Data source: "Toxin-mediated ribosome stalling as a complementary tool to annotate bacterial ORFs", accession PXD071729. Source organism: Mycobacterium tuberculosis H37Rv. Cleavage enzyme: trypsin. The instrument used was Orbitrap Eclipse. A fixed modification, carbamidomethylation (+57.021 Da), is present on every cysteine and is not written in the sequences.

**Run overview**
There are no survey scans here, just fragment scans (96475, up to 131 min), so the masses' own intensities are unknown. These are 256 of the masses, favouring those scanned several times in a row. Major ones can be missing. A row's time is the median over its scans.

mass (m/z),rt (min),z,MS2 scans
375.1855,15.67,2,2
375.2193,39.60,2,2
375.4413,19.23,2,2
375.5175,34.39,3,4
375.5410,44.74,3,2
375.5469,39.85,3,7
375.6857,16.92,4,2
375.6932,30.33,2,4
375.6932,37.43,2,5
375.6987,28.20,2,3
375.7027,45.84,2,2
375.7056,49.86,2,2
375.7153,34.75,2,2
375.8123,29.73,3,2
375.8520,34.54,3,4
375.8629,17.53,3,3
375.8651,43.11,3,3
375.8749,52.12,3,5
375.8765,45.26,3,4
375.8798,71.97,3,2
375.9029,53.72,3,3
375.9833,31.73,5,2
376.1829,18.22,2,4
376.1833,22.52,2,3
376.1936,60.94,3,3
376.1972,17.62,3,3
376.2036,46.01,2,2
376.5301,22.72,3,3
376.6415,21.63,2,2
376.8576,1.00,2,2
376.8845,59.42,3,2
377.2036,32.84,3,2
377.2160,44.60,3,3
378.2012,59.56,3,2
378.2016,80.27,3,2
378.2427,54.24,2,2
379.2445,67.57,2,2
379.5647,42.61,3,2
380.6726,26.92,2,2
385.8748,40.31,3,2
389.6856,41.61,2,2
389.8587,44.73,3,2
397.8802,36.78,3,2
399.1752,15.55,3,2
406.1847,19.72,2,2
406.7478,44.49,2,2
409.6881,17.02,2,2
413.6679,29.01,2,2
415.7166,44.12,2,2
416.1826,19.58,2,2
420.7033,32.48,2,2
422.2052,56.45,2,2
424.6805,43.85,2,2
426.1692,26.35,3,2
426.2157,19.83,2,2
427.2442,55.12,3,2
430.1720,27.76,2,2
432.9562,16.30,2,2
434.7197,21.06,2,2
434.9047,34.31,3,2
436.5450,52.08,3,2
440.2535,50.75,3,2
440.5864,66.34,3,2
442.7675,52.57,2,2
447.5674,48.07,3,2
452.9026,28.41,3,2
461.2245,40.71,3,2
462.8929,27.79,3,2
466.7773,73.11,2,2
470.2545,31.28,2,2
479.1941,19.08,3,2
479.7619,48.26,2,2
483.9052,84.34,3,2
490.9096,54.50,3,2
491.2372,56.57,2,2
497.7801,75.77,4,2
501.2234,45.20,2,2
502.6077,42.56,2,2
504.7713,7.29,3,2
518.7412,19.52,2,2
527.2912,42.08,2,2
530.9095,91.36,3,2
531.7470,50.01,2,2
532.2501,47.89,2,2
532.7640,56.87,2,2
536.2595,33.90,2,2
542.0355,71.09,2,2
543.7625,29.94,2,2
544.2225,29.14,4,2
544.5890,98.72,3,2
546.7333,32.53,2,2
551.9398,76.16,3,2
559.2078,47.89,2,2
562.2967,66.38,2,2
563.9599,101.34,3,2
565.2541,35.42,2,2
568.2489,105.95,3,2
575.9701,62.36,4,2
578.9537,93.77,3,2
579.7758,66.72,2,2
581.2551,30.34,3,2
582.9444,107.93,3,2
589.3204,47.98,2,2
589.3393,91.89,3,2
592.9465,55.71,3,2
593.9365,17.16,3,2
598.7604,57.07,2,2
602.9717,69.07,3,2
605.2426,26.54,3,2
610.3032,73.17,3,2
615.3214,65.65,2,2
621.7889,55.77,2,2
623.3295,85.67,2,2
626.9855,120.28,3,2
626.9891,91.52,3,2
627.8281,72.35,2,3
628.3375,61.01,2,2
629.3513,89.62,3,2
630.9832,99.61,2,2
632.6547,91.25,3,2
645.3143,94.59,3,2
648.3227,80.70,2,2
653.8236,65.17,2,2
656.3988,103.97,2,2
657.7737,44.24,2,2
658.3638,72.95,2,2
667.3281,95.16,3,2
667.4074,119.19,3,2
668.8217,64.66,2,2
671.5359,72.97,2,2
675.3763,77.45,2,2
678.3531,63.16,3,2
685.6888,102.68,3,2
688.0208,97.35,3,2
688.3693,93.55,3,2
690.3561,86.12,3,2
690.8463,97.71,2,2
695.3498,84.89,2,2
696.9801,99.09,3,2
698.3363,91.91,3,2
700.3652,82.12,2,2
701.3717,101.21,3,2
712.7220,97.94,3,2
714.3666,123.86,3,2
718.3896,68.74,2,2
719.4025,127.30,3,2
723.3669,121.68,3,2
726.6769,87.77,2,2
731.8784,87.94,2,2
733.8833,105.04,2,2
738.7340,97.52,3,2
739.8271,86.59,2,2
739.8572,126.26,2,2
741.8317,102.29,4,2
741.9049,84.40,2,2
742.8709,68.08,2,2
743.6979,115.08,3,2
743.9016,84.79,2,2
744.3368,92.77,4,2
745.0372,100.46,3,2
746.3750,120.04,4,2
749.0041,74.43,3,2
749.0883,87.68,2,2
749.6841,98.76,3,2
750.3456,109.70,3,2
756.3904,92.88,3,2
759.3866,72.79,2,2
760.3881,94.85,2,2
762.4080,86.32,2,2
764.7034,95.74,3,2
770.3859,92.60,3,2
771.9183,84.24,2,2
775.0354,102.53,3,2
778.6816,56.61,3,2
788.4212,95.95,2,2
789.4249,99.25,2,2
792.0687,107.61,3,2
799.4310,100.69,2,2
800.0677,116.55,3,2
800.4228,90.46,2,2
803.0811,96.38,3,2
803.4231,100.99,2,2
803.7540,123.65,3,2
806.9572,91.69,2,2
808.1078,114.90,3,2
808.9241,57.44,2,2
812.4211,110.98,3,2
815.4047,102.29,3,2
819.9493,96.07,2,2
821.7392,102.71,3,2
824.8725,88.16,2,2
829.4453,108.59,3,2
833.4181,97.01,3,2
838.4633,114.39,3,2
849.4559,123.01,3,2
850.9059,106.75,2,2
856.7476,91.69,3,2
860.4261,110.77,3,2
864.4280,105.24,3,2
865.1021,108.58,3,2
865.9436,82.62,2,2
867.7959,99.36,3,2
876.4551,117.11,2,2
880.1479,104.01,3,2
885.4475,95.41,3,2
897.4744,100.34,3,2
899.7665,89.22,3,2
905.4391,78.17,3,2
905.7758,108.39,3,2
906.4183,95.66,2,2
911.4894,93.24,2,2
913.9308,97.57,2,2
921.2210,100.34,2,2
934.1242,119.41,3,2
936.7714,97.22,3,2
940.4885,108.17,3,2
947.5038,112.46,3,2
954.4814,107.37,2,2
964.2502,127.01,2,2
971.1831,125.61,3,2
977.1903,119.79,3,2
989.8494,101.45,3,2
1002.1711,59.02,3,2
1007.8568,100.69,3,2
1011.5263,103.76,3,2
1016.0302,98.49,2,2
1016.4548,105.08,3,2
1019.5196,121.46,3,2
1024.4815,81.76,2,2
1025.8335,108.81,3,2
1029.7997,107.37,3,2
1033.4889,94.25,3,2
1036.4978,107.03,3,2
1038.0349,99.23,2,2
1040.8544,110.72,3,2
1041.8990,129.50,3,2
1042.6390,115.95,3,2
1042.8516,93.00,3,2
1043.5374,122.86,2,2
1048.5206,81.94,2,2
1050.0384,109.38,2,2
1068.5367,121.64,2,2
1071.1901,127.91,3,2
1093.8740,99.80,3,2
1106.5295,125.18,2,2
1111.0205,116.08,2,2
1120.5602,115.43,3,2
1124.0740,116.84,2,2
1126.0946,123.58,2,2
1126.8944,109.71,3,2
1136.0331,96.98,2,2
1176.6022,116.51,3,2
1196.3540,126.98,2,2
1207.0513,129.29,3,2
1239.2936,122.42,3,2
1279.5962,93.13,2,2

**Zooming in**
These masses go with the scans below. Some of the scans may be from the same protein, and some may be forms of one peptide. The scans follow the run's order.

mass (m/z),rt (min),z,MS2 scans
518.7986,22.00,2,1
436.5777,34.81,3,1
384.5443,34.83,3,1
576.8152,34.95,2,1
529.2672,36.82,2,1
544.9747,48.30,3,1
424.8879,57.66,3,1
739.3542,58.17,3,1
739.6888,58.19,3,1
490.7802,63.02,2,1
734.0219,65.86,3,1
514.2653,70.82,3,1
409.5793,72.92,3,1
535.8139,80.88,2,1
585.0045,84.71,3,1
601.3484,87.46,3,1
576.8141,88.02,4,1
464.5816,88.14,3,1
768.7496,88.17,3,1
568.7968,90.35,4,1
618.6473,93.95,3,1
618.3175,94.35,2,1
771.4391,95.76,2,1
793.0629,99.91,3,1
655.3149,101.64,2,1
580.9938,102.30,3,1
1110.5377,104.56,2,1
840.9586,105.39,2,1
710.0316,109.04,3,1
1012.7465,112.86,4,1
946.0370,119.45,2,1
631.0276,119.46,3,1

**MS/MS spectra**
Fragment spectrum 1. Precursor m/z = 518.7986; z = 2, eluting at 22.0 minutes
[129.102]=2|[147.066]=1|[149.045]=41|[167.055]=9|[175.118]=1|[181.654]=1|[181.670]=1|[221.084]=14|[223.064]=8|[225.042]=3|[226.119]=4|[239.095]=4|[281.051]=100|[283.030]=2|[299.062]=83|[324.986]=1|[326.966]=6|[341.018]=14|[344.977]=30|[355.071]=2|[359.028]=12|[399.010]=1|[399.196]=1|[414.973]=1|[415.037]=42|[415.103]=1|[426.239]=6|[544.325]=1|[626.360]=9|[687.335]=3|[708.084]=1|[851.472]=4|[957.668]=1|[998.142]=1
Sequence: GKPQPSPVAR
Assignment confidence: 90%
Source protein: Methionyl-tRNA formyltransferase (fmt, P9WND3)
Fragment annotation: 175.12 y1, 626.36 y6, 851.47 y8, 426.24 y8++

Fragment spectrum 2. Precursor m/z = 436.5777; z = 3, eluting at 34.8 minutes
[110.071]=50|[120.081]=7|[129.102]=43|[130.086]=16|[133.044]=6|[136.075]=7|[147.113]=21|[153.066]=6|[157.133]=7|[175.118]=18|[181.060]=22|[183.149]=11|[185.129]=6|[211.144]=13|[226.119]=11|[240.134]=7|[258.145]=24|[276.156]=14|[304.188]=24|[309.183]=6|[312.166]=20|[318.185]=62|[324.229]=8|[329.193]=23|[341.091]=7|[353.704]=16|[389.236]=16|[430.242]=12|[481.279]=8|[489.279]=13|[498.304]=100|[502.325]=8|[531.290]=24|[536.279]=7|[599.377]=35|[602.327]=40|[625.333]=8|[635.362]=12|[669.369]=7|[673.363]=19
Sequence: RLLDHAATTPGR
Assignment confidence: 99%
Source protein: Conserved protein (Rv2327, P71885)
Fragment annotation: 175.12 y1, 329.19 y3, 430.24 y4, 531.29 y5, 602.33 y6, 673.36 y7, 498.30 b4, 635.36 b5, 318.19 b5++, 353.70 b6++, 312.17 y3-NH3, 481.28 b4-NH3, 309.18 b5-H2O++, 110.07 immonium H

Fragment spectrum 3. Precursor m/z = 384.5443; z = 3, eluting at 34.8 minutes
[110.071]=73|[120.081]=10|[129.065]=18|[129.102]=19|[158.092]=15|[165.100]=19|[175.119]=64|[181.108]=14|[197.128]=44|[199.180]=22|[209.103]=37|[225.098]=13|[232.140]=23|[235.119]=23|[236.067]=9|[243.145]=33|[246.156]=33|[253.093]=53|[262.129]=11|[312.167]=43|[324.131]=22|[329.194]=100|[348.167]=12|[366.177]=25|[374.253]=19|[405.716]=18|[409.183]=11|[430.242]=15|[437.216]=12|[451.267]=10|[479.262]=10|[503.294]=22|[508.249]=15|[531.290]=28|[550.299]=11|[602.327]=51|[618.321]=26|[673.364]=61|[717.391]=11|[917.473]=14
Compared with scan 2, the neutral mass is about 156.10 Da lighter. The peaks in common include scan 2's y1, y3, y4, y5, y6 and y7. Shifted by that mass: that scan's b5 to 479.26 (b4 here).
Sequence: LLDHAATTPGR
Assignment confidence: 99%
Source protein: Conserved protein (Rv2327, P71885)
Fragment annotation: 175.12 y1, 232.14 y2, 329.19 y3, 165.10 y3++, 430.24 y4, 531.29 y5, 602.33 y6, 673.36 y7, 405.72 y8++, 479.26 b4, 550.30 b5, 158.09 y1-NH3, 312.17 y3-NH3, 199.18 a2, 451.27 a4, 181.11 int. HA-CO, 209.10 int. HA, 225.10 int. DH-CO, 253.09 int. DH, 324.13 int. DHA, 366.18 int. LDH, 437.22 int. LDHA, 110.07 immonium H
Apparently also in the isolation window: EIAPHAAEVDEKAR, 4+, precursor 384.70. Ions: 246.16 y2, 374.25 y3, 503.29 y4, 618.32 y5, 717.39 y6, 917.47 y8

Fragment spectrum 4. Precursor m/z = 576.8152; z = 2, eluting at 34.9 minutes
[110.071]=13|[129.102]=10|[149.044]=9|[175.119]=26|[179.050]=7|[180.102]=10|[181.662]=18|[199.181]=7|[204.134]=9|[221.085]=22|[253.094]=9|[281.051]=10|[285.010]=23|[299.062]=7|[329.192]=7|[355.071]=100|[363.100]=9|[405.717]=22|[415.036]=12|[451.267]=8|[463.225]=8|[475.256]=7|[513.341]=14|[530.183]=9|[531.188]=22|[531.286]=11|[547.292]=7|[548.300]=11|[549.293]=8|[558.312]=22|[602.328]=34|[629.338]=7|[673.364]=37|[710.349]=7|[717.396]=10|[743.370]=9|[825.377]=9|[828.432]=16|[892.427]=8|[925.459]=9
Sequence: LLDHAATTPGR at M+1
Assignment confidence: 99%
Source protein: Conserved protein (Rv2327, P71885)
Fragment annotation: 175.12 y1, 329.19 y3, 531.29 y5, 602.33 y6, 673.36 y7, 405.72 y8++, 925.46 y9, 463.23 y9++, 199.18 a2, 110.07 immonium H

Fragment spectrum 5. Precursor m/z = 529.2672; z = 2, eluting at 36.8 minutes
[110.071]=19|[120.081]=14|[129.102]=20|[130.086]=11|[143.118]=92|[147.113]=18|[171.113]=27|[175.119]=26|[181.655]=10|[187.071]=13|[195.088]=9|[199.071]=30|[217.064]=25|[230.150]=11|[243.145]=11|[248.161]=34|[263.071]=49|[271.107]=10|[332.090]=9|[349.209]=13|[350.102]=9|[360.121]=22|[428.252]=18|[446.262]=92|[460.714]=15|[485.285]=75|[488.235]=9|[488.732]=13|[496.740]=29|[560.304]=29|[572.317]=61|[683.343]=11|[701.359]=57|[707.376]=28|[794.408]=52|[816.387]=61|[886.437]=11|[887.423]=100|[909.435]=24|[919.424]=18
Sequence: GIADESPAAAR
Assignment confidence: 99%
Source protein: PNPLA domain-containing protein (Rv1062, O53410)
Fragment annotation: 175.12 y1, 485.29 y5, 243.15 y5++, 572.32 y6, 701.36 y7, 816.39 y8, 887.42 y9, 171.11 b2, 683.34 y7-H2O, 143.12 a2, 187.07 int. AD
Apparently also in the isolation window: M[+15.9949]DSFNPTTK, 2+, precursor 528.74. Ions: 147.11 y1, 248.16 y2, 263.07 b2, 349.21 y3, 350.10 b3, 446.26 y4, 560.30 y5, 707.38 y6, 794.41 y7, 909.44 y8

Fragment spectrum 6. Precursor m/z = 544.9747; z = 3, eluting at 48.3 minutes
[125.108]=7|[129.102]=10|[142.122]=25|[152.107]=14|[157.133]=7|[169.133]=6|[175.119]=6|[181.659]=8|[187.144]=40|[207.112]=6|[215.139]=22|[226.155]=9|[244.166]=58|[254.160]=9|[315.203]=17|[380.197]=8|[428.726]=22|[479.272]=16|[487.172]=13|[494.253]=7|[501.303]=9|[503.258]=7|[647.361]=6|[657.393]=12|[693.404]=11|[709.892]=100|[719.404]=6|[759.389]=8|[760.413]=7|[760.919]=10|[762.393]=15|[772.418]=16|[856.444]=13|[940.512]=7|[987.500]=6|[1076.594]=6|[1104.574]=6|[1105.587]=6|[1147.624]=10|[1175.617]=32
Sequence: LTPRPQPADGVSVAPK
Assignment confidence: 99%
Source protein: Methionyl-tRNA formyltransferase (fmt, P9WND3)
Fragment annotation: 244.17 y2, 315.20 y3, 501.30 y5, 657.39 y7, 772.42 y8, 940.51 y10, 709.89 y14++, 760.41 y15++, 215.14 b2, 693.40 b6, 129.10 y1-H2O, 226.16 y2-H2O, 187.14 a2, 254.16 int. PR, 479.27 int. PRPQ, 647.36 int. PRPQPA, 760.92 y15++ isotope

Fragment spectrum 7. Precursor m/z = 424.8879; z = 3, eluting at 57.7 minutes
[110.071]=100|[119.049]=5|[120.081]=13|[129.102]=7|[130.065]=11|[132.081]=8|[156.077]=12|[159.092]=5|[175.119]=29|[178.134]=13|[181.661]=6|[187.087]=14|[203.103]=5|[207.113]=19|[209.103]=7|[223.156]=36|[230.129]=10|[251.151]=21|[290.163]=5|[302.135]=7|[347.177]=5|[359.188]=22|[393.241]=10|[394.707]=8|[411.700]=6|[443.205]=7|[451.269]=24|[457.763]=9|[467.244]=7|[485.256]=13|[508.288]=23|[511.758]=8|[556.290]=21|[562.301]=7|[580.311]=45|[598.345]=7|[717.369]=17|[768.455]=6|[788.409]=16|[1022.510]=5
Sequence: HISFAHEYLR
Assignment confidence: 99%
Source protein: Uncharacterized protein Rv0885 (Rv0885, P9WKQ5) (or a close relative)
Fragment annotation: 175.12 y1, 451.27 y3, 580.31 y4, 717.37 y5, 359.19 y5++, 788.41 y6, 394.71 y6++, 1022.51 y8, 511.76 y8++, 251.15 b2, 485.26 b4, 556.29 b5, 347.18 b6++, 411.70 b7++, 562.30 y4-H2O, 467.24 b4-H2O, 223.16 a2, 209.10 int. AH, 443.21 int. SFAH, 110.07 immonium H, 120.08 immonium F

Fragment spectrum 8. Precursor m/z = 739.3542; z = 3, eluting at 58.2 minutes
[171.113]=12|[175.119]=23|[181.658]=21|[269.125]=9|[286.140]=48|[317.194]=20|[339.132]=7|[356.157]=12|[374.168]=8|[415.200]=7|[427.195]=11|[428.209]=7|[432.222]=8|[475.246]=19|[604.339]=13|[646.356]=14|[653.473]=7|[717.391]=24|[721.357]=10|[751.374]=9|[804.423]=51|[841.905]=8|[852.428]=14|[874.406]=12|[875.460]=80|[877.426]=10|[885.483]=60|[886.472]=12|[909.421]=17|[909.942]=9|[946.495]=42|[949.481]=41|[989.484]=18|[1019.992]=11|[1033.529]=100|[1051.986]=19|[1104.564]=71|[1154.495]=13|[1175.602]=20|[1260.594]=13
Sequence: IGDLAAVDHCSQPTM[+15.9949]TTQVR
Assignment confidence: 90%
Source protein: Conserved protein (Rv2327, P71885)
Fragment annotation: 175.12 y1, 604.34 y5, 751.37 y6, 852.43 y7, 949.48 y8, 475.25 y8++, 909.42 y16++, 1051.99 y19++, 171.11 b2, 286.14 b3, 885.48 y8-CH4SO, 877.43 y16-CH4SO++, 1019.99 y19-CH4SO++
Apparently also in the isolation window: GASSAASAASATIDAAR, 2+, precursor 739.37. Ions: 317.19 y3, 374.17 b5, 432.22 y4, 646.36 y6, 717.39 y7, 804.42 y8, 875.46 y9, 946.50 y10, 1033.53 y11, 1104.56 y12, 1175.60 y13

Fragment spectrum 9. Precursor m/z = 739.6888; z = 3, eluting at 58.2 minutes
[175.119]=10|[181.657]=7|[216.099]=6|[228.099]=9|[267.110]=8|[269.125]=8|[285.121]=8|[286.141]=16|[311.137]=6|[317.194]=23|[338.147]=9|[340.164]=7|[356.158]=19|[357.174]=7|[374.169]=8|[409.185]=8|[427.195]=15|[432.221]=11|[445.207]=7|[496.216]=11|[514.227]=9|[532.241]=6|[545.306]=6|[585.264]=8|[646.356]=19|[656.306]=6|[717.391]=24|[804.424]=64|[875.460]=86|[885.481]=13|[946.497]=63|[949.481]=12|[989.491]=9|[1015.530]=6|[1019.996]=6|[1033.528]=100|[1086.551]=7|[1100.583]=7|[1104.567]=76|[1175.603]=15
Sequence: IGDLAAVDHCSQPTM[+15.9949]TTQVR at M+1
Assignment confidence: 45%
Source protein: Conserved protein (Rv2327, P71885), if the peptide is right
Fragment annotation: 175.12 y1, 949.48 y8, 286.14 b3, 885.48 y8-CH4SO

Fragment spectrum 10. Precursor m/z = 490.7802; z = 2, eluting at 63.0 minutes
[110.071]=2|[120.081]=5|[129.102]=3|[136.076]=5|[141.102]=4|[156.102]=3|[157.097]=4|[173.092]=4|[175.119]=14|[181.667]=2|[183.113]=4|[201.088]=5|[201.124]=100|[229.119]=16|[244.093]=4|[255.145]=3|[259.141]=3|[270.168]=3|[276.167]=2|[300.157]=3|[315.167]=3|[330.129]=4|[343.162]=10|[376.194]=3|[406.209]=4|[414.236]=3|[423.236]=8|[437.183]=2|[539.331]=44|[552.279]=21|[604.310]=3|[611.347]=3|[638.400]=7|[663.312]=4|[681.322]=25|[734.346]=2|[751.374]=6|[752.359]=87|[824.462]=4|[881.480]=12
Sequence: VGADVPGLPR
Assignment confidence: 99%
Source protein: Uncharacterized protein Rv0885 (Rv0885, P9WKQ5) (or a close relative)
Fragment annotation: 175.12 y1, 539.33 y5, 270.17 y5++, 638.40 y6, 824.46 y8, 881.48 y9, 157.10 b2, 343.16 b4, 255.15 y2-NH3, 129.10 a2, 315.17 a4, 244.09 int. GAD
Apparently also in the isolation window: DIAEEFTR, 2+, precursor 490.74. Ions: 229.12 b2, 276.17 y2, 300.16 b3, 423.24 y3, 552.28 y4, 681.32 y5, 752.36 y6

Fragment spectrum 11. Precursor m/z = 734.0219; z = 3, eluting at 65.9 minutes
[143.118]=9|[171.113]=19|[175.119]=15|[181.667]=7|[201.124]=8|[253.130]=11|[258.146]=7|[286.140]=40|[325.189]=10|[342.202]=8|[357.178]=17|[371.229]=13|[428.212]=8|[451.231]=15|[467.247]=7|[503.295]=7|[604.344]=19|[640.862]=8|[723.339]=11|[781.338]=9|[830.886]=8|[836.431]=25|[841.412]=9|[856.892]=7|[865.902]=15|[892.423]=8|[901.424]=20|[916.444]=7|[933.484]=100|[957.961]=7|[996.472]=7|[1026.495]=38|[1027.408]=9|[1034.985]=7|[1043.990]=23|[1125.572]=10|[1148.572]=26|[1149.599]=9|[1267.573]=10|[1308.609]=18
Against scan 8, this peptide measures about 16.00 Da lighter. Shared peaks include that scan's b2, b3, y1 and y5. Moved by the same mass, divided by the ion's charge: that scan's y7 to 836.43, y8 to 933.48, y8++ to 467.25, y16++ to 901.42, y19++ to 1043.99.
Sequence: IGDLAAVDHCSQPTMTTQVR
Assignment confidence: 99%
Source protein: Conserved protein (Rv2327, P71885)
Fragment annotation: 175.12 y1, 503.30 y4, 604.34 y5, 836.43 y7, 933.48 y8, 467.25 y8++, 1148.57 y10, 1308.61 y11, 723.34 y12++, 865.90 y15++, 901.42 y16++, 957.96 y17++, 1043.99 y19++, 171.11 b2, 286.14 b3, 1267.57 b12, 916.44 y8-NH3, 856.89 y15-H2O++, 892.42 y16-H2O++, 1034.99 y19-H2O++, 143.12 a2, 258.15 a3, 357.18 int. GDLA

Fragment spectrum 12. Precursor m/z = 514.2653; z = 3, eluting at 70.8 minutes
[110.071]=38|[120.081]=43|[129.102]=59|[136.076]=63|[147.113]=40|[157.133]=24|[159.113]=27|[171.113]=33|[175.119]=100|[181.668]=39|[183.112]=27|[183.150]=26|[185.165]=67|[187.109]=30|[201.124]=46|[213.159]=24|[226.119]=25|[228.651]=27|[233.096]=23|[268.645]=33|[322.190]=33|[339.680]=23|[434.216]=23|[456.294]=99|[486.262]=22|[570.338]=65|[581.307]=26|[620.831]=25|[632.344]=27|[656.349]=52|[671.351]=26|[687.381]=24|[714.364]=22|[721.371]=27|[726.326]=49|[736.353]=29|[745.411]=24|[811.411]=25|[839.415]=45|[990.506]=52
Sequence: MLAHDTGLMNPIAR at M+1
Assignment confidence: 90%
Source protein: Uncharacterized protein Rv0885 (Rv0885, P9WKQ5) (or a close relative)
Fragment annotation: 175.12 y1, 456.29 y4, 228.65 y4++, 570.34 y5, 726.33 b7, 839.42 b8, 811.41 a8, 322.19 int. LAH, 110.07 immonium H

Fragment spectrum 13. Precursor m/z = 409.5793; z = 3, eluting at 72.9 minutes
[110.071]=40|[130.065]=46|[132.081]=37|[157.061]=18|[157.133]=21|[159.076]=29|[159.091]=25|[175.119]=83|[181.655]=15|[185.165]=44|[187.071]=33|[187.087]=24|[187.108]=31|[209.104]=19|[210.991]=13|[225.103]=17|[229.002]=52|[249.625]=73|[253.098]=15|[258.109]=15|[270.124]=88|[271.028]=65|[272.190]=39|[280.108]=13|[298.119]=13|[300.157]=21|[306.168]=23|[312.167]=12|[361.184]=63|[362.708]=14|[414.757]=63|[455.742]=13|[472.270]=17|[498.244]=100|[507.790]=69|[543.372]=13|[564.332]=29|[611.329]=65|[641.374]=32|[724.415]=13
Sequence: VLADAVDVLRR
Assignment confidence: 99%
Source protein: Conserved protein (Rv2327, P71885)
Fragment annotation: 175.12 y1, 543.37 y4, 272.19 y4++, 414.76 y7++, 472.27 y8++, 507.79 y9++, 564.33 y10++, 641.37 y5-NH3, 185.17 a2, 258.11 int. ADA, 300.16 int. LAD
Apparently also in the isolation window: EWDALLHADR, 3+, precursor 409.20. Ions: 361.18 y3, 498.24 y4, 611.33 y5, 724.42 y6

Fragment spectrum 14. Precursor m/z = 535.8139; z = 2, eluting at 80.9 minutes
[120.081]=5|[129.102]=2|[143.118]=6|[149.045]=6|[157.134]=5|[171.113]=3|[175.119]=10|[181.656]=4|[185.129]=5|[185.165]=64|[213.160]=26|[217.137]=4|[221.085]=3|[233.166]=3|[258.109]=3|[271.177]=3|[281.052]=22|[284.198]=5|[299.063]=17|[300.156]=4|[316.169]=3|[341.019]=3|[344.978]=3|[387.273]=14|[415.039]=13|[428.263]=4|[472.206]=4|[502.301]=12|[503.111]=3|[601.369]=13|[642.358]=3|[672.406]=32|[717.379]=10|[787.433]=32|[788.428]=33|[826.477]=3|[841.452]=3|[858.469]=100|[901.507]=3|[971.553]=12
Sequence: VLADAVDVLR
Assignment confidence: 99%
Source protein: Conserved protein (Rv2327, P71885)
Fragment annotation: 175.12 y1, 387.27 y3, 502.30 y4, 601.37 y5, 672.41 y6, 787.43 y7, 858.47 y8, 971.55 y9, 213.16 b2, 284.20 b3, 271.18 y2-NH3, 841.45 y8-NH3, 185.17 a2, 143.12 int. AV-CO, 157.13 int. LA-CO, 171.11 int. AV, 185.13 int. LA, 258.11 int. ADA, 300.16 int. LAD

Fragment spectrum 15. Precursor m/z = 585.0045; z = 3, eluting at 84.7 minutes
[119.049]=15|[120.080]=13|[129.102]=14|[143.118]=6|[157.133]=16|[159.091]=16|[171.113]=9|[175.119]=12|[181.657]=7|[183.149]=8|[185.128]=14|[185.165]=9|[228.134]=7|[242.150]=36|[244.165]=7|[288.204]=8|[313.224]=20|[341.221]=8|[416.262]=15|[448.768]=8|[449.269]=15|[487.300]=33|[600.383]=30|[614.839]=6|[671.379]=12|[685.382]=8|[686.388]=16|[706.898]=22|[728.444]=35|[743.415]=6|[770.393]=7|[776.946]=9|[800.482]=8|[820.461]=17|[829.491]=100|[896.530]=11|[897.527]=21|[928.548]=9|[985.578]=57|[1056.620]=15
Sequence: IGAVALAVDTVPESVRR
Assignment confidence: 99%
Source protein: PNPLA domain-containing protein (Rv1062, O53410)
Fragment annotation: 175.12 y1, 743.42 y6, 614.84 y11++, 671.38 y12++, 706.90 y13++, 820.46 y16++, 171.11 b2, 242.15 b3, 341.22 b4, 143.12 a2, 313.22 a4
Apparently also in the isolation window: LAGVTQLAGLAR, 2+, precursor 585.35. Ions: 185.13 b2, 416.26 y4, 487.30 y5, 600.38 y6, 728.44 y7, 829.49 y8, 985.58 y10, 1056.62 y11

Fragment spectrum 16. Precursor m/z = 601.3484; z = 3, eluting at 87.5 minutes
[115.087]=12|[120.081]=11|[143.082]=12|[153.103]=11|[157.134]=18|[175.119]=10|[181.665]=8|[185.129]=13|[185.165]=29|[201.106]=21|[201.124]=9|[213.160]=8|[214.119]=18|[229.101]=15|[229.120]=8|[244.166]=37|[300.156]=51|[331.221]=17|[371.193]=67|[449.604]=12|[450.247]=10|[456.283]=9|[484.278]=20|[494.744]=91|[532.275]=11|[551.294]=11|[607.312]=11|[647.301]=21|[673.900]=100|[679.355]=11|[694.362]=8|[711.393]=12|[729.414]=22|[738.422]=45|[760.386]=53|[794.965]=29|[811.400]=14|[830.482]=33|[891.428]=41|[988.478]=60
Sequence: AAAIEPQLALLPPADRR
Assignment confidence: 90%
Source protein: Conserved protein (Rv2327, P71885)
Fragment annotation: 175.12 y1, 331.22 y2, 711.39 y6, 673.90 y12++, 738.42 y13++, 794.97 y14++, 830.48 y15++, 143.08 b2, 214.12 b3, 694.36 y6-NH3, 729.41 y13-H2O++, 115.09 a2
Apparently also in the isolation window: VLPMLDEVER, 2+, precursor 600.82. Ions: 213.16 b2, 532.28 y4, 647.30 y5, 760.39 y6, 891.43 y7, 988.48 y8

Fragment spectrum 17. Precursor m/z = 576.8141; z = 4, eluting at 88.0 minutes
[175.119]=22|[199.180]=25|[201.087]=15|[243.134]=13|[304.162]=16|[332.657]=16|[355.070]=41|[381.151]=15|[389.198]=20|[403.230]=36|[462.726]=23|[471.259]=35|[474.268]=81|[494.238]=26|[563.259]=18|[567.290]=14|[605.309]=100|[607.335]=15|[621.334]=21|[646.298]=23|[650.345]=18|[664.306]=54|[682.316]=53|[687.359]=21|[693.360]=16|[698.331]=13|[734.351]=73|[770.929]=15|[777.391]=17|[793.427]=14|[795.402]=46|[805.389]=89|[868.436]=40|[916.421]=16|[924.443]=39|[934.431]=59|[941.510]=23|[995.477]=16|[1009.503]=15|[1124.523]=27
Sequence: LIESPSHDVIAVLTRPDAASGR
Assignment confidence: 90%
Source protein: Methionyl-tRNA formyltransferase (fmt, P9WND3)
Fragment annotation: 175.12 y1, 607.34 y12++, 770.93 y15++, 621.33 y18+++, 650.35 y19+++, 693.36 y20+++, 199.18 a2
Apparently also in the isolation window: HNELSTLEAEMAVER, 3+, precursor 576.95. Ions: 304.16 y2, 381.15 b3, 403.23 y3, 474.27 y4, 494.24 b4, 605.31 y5, 682.32 b6, 734.35 y6, 795.40 b7, 805.39 y7, 924.44 b8, 934.43 y8, 995.48 b9, 1124.52 b10

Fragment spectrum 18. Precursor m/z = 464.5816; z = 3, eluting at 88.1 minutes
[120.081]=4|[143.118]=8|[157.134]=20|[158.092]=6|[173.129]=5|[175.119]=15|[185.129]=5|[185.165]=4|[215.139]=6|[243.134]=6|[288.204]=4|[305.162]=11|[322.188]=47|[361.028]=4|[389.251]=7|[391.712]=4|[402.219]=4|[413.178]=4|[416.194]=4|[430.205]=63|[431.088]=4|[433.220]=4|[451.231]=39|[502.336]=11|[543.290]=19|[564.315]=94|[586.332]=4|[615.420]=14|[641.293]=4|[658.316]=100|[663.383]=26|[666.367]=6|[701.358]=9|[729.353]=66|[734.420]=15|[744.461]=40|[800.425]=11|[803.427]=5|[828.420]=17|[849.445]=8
Sequence: RGTDIDAVLEFR
Assignment confidence: 99%
Source protein: Adenylate kinase (adk, P9WKF5)
Fragment annotation: 175.12 y1, 322.19 y2, 451.23 y3, 564.32 y4, 663.38 y5, 734.42 y6, 849.45 y7, 158.09 b3++, 430.21 b4, 543.29 b5, 658.32 b6, 729.35 b7, 828.42 b8, 305.16 y2-NH3, 433.22 y3-H2O, 413.18 b4-NH3, 641.29 b6-NH3, 701.36 a7, 800.43 a8, 215.14 int. LE-CO, 243.13 int. LE, 120.08 immonium F
Apparently also in the isolation window: AIELITLR, 2+, precursor 464.80. Ions: 185.13 b2, 288.20 y2, 389.25 y3, 502.34 y4, 615.42 y5, 744.46 y6

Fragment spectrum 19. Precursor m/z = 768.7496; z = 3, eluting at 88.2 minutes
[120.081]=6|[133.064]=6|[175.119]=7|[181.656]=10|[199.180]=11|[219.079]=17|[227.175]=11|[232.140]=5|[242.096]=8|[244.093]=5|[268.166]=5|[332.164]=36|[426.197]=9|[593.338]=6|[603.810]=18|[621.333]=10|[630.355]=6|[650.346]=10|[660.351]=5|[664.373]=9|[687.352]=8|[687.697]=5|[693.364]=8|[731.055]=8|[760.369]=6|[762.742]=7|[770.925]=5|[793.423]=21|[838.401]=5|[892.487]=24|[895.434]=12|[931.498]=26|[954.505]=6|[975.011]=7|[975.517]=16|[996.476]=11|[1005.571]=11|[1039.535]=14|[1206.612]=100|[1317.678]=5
Same neutral mass as scan 17, in a different charge state and at about the same time. Recurring here: that scan's y1, y15++ and y19+++.
Sequence: LIESPSHDVIAVLTRPDAASGR
Assignment confidence: 90%
Source protein: Methionyl-tRNA formyltransferase (fmt, P9WND3)
Fragment annotation: 175.12 y1, 232.14 y2, 770.93 y15++, 931.50 y18++, 975.01 y19++, 650.35 y19+++, 1039.54 y20++, 731.06 y21+++, 227.18 b2, 199.18 a2, 762.74 p-H2O+++, 975.52 y19++ isotope

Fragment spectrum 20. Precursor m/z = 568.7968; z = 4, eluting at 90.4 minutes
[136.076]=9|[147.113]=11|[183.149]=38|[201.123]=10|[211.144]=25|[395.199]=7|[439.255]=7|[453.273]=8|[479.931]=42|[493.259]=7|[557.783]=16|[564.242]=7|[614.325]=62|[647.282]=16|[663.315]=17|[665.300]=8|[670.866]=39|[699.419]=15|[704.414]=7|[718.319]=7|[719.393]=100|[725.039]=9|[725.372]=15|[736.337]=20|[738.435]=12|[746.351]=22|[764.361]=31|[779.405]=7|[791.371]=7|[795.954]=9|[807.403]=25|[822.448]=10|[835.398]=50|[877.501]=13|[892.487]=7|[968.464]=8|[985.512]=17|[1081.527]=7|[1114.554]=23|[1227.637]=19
Sequence: VYRDETAPLLEYYRDQLK
Assignment confidence: 99%
Source protein: Adenylate kinase (adk, P9WKF5)
Fragment annotation: 147.11 y1, 822.45 y6, 985.51 y7, 493.26 y7++, 1114.55 y8, 557.78 y8++, 1227.64 y9, 614.33 y9++, 670.87 y10++, 719.39 y11++, 479.93 y11+++, 725.04 y17+++, 663.32 b5, 764.36 b6, 835.40 b7, 807.40 b13++, 746.35 b6-H2O, 183.15 int. PL-CO, 211.14 int. PL, 453.27 int. PLLE, 564.24 int. YRDE, 779.41 int. PLLEYY, 136.08 immonium Y, 725.37 y17+++ isotope

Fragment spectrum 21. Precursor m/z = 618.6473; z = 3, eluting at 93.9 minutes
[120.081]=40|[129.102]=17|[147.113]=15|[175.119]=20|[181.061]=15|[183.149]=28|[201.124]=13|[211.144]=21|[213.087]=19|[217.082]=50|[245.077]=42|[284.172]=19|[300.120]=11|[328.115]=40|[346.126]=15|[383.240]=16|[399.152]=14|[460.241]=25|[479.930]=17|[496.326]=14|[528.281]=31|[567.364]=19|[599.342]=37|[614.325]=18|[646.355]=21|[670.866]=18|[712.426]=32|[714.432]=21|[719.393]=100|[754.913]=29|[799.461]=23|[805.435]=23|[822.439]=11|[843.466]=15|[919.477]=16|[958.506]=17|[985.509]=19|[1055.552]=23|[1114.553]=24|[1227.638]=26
Against scan 20, this peptide measures about 418.24 Da lighter. The peaks in common include that scan's y1, y6, y7, y8, y9, y9++, y10++ and y11++. Shifted by that mass: scan 20's b5 to 245.08 (b2 here), b6 to 346.13 (b3 here).
Sequence: DETAPLLEYYRDQLK
Assignment confidence: 99%
Source protein: Adenylate kinase (adk, P9WKF5)
Fragment annotation: 147.11 y1, 822.44 y6, 985.51 y7, 1114.55 y8, 1227.64 y9, 614.33 y9++, 670.87 y10++, 719.39 y11++, 754.91 y12++, 805.44 y13++, 245.08 b2, 346.13 b3, 129.10 y1-H2O, 328.12 b3-H2O, 399.15 b4-H2O, 217.08 a2, 183.15 int. PL-CO, 211.14 int. PL
Apparently also in the isolation window: KDELLLSPDEFAIVHK, 3+, precursor 618.67. Ions: 284.17 y2, 383.24 y3, 496.33 y4, 567.36 y5, 599.34 b5, 712.43 b6, 714.43 y6, 799.46 b7, 958.51 y8, 1055.55 y9

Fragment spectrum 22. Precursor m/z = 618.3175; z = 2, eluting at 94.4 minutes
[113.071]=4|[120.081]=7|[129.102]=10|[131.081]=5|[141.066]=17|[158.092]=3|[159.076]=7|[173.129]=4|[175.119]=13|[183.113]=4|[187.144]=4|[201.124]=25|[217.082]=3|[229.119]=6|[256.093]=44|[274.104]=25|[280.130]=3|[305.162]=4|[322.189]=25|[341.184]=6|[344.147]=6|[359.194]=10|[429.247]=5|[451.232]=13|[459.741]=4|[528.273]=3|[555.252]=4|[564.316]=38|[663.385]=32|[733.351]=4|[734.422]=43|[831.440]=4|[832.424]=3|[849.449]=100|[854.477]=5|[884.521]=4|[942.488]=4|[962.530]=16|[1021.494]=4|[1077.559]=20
Compared with scan 18, this peptide measures about 156.10 Da lighter. The peaks in common include that scan's y1, y2, y3, y4, y5, y6 and y7. Shifted by that mass: that scan's b4 to 274.10 (b3 here).
Sequence: GTDIDAVLEFR
Assignment confidence: 99%
Source protein: Adenylate kinase (adk, P9WKF5)
Fragment annotation: 175.12 y1, 322.19 y2, 451.23 y3, 564.32 y4, 663.39 y5, 734.42 y6, 849.45 y7, 962.53 y8, 1077.56 y9, 159.08 b2, 274.10 b3, 158.09 y1-NH3, 305.16 y2-NH3, 831.44 y7-H2O, 832.42 y7-NH3, 141.07 b2-H2O, 256.09 b3-H2O, 131.08 a2, 201.12 int. DI-CO, 217.08 int. TD, 229.12 int. DI, 344.15 int. DID, 120.08 immonium F

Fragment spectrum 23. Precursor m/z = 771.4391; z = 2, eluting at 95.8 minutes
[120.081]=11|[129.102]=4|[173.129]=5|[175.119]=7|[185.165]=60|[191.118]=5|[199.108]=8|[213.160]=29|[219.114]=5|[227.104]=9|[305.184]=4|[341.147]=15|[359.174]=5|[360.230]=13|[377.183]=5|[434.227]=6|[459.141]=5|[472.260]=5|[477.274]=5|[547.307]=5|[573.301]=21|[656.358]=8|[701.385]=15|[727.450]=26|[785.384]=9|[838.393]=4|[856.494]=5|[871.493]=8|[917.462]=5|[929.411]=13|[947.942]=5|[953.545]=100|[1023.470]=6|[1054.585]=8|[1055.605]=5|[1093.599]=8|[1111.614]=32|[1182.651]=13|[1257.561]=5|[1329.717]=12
Sequence: LVFAGTPEPALASLR
Assignment confidence: 99%
Source protein: Methionyl-tRNA formyltransferase (fmt, P9WND3)
Fragment annotation: 175.12 y1, 727.45 y7, 856.49 y8, 953.55 y9, 477.27 y9++, 1054.59 y10, 1111.61 y11, 1182.65 y12, 1329.72 y13, 213.16 b2, 360.23 b3, 1093.60 y11-H2O, 547.31 y11-H2O++, 656.36 y13-H2O++, 185.17 a2, 191.12 int. FA-CO, 199.11 int. TP, 219.11 int. FA, 227.10 int. PE, 377.18 int. FAGT, 120.08 immonium F

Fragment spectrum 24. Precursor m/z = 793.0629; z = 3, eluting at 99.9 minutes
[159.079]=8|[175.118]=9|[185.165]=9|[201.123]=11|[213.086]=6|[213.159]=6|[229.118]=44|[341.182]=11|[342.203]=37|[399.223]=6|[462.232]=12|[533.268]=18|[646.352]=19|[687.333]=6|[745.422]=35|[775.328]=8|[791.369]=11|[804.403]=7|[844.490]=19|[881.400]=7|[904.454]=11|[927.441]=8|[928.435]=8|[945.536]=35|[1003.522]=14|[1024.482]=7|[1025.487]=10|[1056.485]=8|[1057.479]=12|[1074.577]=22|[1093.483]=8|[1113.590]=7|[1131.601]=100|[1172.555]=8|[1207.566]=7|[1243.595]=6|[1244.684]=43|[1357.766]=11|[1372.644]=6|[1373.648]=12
Sequence: RYLDAGDLVPSDLTNELVDDR at M+1
Assignment confidence: 60%
Source protein: Adenylate kinase (adk, P9WKF5), if the peptide is right
Fragment annotation: 175.12 y1, 1373.65 y12, 687.33 y12++, 791.37 b7, 904.45 b8, 1003.52 b9, 1172.56 y10-NH3

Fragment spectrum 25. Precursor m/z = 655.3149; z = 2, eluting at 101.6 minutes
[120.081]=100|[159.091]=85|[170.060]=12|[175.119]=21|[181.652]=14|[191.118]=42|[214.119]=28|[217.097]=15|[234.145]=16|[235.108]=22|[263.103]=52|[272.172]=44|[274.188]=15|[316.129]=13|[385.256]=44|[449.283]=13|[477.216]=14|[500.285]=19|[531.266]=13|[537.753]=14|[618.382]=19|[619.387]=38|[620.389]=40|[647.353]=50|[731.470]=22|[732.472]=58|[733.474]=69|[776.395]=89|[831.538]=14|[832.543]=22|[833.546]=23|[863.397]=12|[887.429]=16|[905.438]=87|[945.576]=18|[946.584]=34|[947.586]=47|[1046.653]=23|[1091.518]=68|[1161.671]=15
Sequence: AFWEEFDIPR
Assignment confidence: 99%
Source protein: Uncharacterized protein Rv0885 (Rv0885, P9WKQ5) (or a close relative)
Fragment annotation: 175.12 y1, 272.17 y2, 385.26 y3, 500.29 y4, 647.35 y5, 776.40 y6, 905.44 y7, 1091.52 y8, 887.43 y7-H2O, 537.75 y8-NH3++, 191.12 a2, 235.11 int. FD-CO, 263.10 int. FD, 316.13 int. WE, 120.08 immonium F, 159.09 immonium W

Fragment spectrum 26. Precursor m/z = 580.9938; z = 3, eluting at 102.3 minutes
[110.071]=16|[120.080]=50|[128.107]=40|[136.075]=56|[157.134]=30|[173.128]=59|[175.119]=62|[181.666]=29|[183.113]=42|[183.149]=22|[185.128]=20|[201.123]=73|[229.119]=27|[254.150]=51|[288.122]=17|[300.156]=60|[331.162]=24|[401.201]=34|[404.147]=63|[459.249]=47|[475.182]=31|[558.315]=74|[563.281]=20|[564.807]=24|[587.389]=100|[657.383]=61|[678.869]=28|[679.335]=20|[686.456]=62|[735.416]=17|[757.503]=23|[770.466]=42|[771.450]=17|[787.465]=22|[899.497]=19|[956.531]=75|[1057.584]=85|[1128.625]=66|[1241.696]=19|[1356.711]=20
Sequence: VTAIDIATGELVVFHR
Assignment confidence: 99%
Source protein: PNPLA domain-containing protein (Rv1062, O53410)
Fragment annotation: 175.12 y1, 459.25 y3, 558.32 y4, 657.38 y5, 770.47 y6, 899.50 y7, 956.53 y8, 1057.58 y9, 1128.63 y10, 564.81 y10++, 1241.70 y11, 1356.71 y12, 678.87 y12++, 735.42 y13++, 201.12 b2, 183.11 b2-H2O, 254.15 b3-H2O, 173.13 a2, 157.13 int. AI-CO, 185.13 int. AI, 229.12 int. ID, 288.12 int. TGE, 300.16 int. AID, 401.20 int. TAID, 110.07 immonium H, 120.08 immonium F

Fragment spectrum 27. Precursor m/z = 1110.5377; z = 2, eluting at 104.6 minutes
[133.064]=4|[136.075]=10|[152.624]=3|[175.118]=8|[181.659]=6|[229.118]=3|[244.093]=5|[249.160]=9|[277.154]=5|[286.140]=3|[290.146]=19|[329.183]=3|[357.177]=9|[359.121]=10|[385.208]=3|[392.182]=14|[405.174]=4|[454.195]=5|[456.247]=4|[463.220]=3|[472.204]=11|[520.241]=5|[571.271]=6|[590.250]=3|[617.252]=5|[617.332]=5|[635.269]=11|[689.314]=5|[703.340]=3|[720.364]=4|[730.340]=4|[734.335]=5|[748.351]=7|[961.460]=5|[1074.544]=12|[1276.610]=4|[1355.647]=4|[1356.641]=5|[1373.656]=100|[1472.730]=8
Sequence: YLDAGDLVPSDLTNELVDDR
Assignment confidence: 99%
Source protein: Adenylate kinase (adk, P9WKF5)
Fragment annotation: 175.12 y1, 290.15 y2, 405.17 y3, 617.33 y5, 961.46 y8, 1074.54 y9, 1276.61 y11, 1373.66 y12, 1472.73 y13, 277.15 b2, 392.18 b3, 463.22 b4, 520.24 b5, 635.27 b6, 748.35 b7, 1355.65 y12-H2O, 1356.64 y12-NH3, 617.25 b6-H2O, 730.34 b7-H2O, 249.16 a2, 229.12 int. LD, 244.09 int. NE, 286.14 int. GDL, 329.18 int. LTN, 357.18 int. NEL, 359.12 int. DAGD, 385.21 int. GDLV, 456.25 int. NELV, 136.08 immonium Y

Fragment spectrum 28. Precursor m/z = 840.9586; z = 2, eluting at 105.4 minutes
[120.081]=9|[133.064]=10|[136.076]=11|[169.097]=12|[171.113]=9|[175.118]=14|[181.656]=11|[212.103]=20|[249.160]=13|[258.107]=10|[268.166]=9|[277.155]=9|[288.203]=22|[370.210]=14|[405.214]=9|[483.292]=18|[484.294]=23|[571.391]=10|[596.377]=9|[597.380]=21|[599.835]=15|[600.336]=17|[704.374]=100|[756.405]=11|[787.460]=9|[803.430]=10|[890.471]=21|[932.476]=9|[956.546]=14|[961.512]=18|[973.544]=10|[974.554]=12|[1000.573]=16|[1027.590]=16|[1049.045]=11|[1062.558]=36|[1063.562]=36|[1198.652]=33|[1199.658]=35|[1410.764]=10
Sequence: AVTPNPGAWTLIGDLR
Assignment confidence: 90%
Source protein: Methionyl-tRNA formyltransferase (fmt, P9WND3)
Fragment annotation: 175.12 y1, 288.20 y2, 787.46 y7, 973.54 y8, 1198.65 y11, 599.84 y11++, 171.11 b2, 600.34 y11++ isotope, 974.55 y8 isotope, 1199.66 y11 isotope

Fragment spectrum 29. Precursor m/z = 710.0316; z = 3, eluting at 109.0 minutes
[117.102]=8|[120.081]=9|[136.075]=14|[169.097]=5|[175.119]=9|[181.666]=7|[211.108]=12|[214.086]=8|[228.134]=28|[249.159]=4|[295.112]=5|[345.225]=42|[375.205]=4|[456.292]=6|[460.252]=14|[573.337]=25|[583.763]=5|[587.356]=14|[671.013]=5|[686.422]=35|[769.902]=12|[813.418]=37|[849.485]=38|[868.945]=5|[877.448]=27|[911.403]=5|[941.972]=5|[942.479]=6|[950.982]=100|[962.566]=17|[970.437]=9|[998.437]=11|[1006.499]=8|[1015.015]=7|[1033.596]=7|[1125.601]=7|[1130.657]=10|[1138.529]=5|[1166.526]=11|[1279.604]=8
Sequence: APAQADVFGHGDLYVVDVVR
Assignment confidence: 90%
Source protein: Uncharacterized protein (ERS007661_02507, A0A0T9VMG5)
Fragment annotation: 175.12 y1, 587.36 y5, 686.42 y6, 849.49 y7, 962.57 y8, 169.10 b2, 1166.53 b12, 583.76 b12++, 1279.60 b13, 1138.53 a12, 120.08 immonium F, 136.08 immonium Y

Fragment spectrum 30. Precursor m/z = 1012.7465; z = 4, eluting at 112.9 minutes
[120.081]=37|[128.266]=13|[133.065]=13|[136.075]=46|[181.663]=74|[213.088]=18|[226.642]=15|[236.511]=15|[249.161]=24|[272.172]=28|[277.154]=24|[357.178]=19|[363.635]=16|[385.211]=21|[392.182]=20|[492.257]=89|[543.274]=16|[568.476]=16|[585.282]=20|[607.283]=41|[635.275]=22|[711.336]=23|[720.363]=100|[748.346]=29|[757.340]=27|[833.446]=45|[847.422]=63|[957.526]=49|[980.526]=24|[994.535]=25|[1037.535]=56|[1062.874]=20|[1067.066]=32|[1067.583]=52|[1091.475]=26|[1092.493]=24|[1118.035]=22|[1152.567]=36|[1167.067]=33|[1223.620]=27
Compared with scan 27, the neutral mass is about 1827.90 Da heavier. Recurring here: that scan's b2, b3, b6 and b7.
Sequence: YLDAGDLVPSDLTNELVDDRLNNPDAANGFILDGYPR
Assignment confidence: 90%
Source protein: Adenylate kinase (adk, P9WKF5)
Fragment annotation: 272.17 y2, 492.26 y4, 607.28 y5, 720.36 y6, 833.45 y7, 980.53 y8, 1037.54 y9, 277.15 b2, 392.18 b3, 635.28 b6, 748.35 b7, 847.42 b8, 249.16 a2, 213.09 int. PD, 357.18 int. NEL, 385.21 int. GDLV, 120.08 immonium F, 136.08 immonium Y

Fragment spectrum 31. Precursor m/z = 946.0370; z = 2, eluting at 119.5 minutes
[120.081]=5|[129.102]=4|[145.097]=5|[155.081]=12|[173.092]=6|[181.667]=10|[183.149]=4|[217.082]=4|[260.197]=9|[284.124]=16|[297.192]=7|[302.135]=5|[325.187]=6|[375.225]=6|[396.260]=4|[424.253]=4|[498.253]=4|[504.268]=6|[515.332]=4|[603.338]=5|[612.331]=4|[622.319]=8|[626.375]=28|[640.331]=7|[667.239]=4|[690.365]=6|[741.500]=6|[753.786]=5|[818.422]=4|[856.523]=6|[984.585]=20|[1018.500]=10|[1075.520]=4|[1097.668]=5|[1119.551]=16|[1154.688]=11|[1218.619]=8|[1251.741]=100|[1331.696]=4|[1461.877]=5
Sequence: SEVGGPLPGLGADLLAVVAR
Assignment confidence: 90%
Source protein: Conserved protein (Rv2327, P71885)
Fragment annotation: 515.33 y5, 741.50 y7, 856.52 y8, 984.59 y10, 1097.67 y11, 1154.69 y12, 1251.74 y13, 626.38 y13++, 1461.88 y15, 217.08 b2, 640.33 b7, 622.32 b7-H2O, 612.33 a7, 155.08 int. GP, 325.19 int. GGPL

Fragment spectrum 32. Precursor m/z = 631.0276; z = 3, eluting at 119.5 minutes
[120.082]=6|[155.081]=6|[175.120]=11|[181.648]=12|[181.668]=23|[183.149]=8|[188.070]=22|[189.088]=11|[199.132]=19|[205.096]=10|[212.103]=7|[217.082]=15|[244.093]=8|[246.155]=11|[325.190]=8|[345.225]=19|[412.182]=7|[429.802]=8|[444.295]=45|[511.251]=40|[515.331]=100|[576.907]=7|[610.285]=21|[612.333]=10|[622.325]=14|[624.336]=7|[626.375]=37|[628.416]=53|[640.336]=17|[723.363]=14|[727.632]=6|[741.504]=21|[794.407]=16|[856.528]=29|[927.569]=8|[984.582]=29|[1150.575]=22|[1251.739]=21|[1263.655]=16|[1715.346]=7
The same neutral mass as scan 31, in a different charge state and at about the same time. Shared peaks include that scan's b2, b7, y5, y7, y8, y10, y13 and y13++.
Sequence: SEVGGPLPGLGADLLAVVAR
Assignment confidence: 99%
Source protein: Conserved protein (Rv2327, P71885)
Fragment annotation: 175.12 y1, 246.16 y2, 345.23 y3, 444.30 y4, 515.33 y5, 628.42 y6, 741.50 y7, 856.53 y8, 927.57 y9, 984.58 y10, 1251.74 y13, 626.38 y13++, 217.08 b2, 640.34 b7, 794.41 b9, 1150.58 b13, 1263.66 b14, 412.18 b5-H2O, 622.33 b7-H2O, 189.09 a2, 612.33 a7, 155.08 int. GP, 212.10 int. GGP, 244.09 int. GAD, 325.19 int. GGPL, 511.25 int. PGLGAD

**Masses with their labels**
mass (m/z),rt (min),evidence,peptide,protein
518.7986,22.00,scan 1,GKPQPSPVAR,fmt
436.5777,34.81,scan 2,RLLDHAATTPGR,Conserved protein (P71885)
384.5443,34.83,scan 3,LLDHAATTPGR,Conserved protein (P71885)
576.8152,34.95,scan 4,LLDHAATTPGR at M+1,Conserved protein (P71885)
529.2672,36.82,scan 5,GIADESPAAAR,PNPLA domain-containing protein (O53410)
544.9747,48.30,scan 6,LTPRPQPADGVSVAPK,fmt
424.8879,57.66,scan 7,HISFAHEYLR,Rv0885 (or a close relative)
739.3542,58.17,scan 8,IGDLAAVDHCSQPTM[+15.9949]TTQVR,Conserved protein (P71885)
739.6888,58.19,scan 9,IGDLAAVDHCSQPTM[+15.9949]TTQVR at M+1 (only a guess),"Conserved protein (P71885), if the peptide is right"
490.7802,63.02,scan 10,VGADVPGLPR,Rv0885 (or a close relative)
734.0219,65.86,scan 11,IGDLAAVDHCSQPTMTTQVR,Conserved protein (P71885)
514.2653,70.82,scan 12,MLAHDTGLMNPIAR at M+1,Rv0885 (or a close relative)
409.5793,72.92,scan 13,VLADAVDVLRR,Conserved protein (P71885)
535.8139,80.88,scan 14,VLADAVDVLR,Conserved protein (P71885)
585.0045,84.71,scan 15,IGAVALAVDTVPESVRR,PNPLA domain-containing protein (O53410)
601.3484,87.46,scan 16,AAAIEPQLALLPPADRR,Conserved protein (P71885)
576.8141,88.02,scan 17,LIESPSHDVIAVLTRPDAASGR,fmt
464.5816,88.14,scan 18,RGTDIDAVLEFR,adk
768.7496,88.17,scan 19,LIESPSHDVIAVLTRPDAASGR,fmt
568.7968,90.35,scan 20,VYRDETAPLLEYYRDQLK,adk
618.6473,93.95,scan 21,DETAPLLEYYRDQLK,adk
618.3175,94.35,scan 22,GTDIDAVLEFR,adk
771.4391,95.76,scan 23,LVFAGTPEPALASLR,fmt
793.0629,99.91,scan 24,RYLDAGDLVPSDLTNELVDDR at M+1 (uncertain),"adk, if the peptide is right"
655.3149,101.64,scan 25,AFWEEFDIPR,Rv0885 (or a close relative)
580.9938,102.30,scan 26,VTAIDIATGELVVFHR,PNPLA domain-containing protein (O53410)
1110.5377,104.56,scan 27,YLDAGDLVPSDLTNELVDDR,adk
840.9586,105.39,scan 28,AVTPNPGAWTLIGDLR,fmt
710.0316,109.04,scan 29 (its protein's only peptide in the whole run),APAQADVFGHGDLYVVDVVR,Uncharacterized protein (A0A0T9VMG5) (rests on one peptide)
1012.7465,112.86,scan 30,YLDAGDLVPSDLTNELVDDRLNNPDAANGFILDGYPR,adk
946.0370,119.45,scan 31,SEVGGPLPGLGADLLAVVAR,Conserved protein (P71885)
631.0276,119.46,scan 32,SEVGGPLPGLGADLLAVVAR,Conserved protein (P71885)

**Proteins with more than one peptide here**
- Scans 1, 6, 17, 19, 23 and 28: 5 peptides of Methionyl-tRNA formyltransferase (fmt, P9WND3). These scans cover residues 3-17, 19-40, 42-51, 189-204 and 227-242 of its 312 residues.
- Scans 2, 3, 4, 8, 11, 13, 14, 16, 31 and 32: 7 peptides of Conserved protein (Rv2327, P71885). These scans cover residues 11-30, 62-81 and 121-159 of its 163 residues. Scan 9 may belong here too.
- Scans 5, 15 and 26: 3 peptides of PNPLA domain-containing protein (Rv1062, O53410). These scans cover residues 26-36, 109-125 and 144-159 of its 285 residues.
- Scans 7, 10, 12 and 25: 4 peptides of Uncharacterized protein Rv0885 (Rv0885, P9WKQ5). These scans cover residues 146-155, 218-227, 262-271 and 297-310 of its 340 residues. Each could also come from a close relative.
- Scans 18, 20, 21, 22, 27 and 30: 6 peptides of Adenylate kinase (adk, P9WKF5). These scans cover residues 52-88, 103-114 and 143-160 of its 181 residues. Scan 24 may belong here too.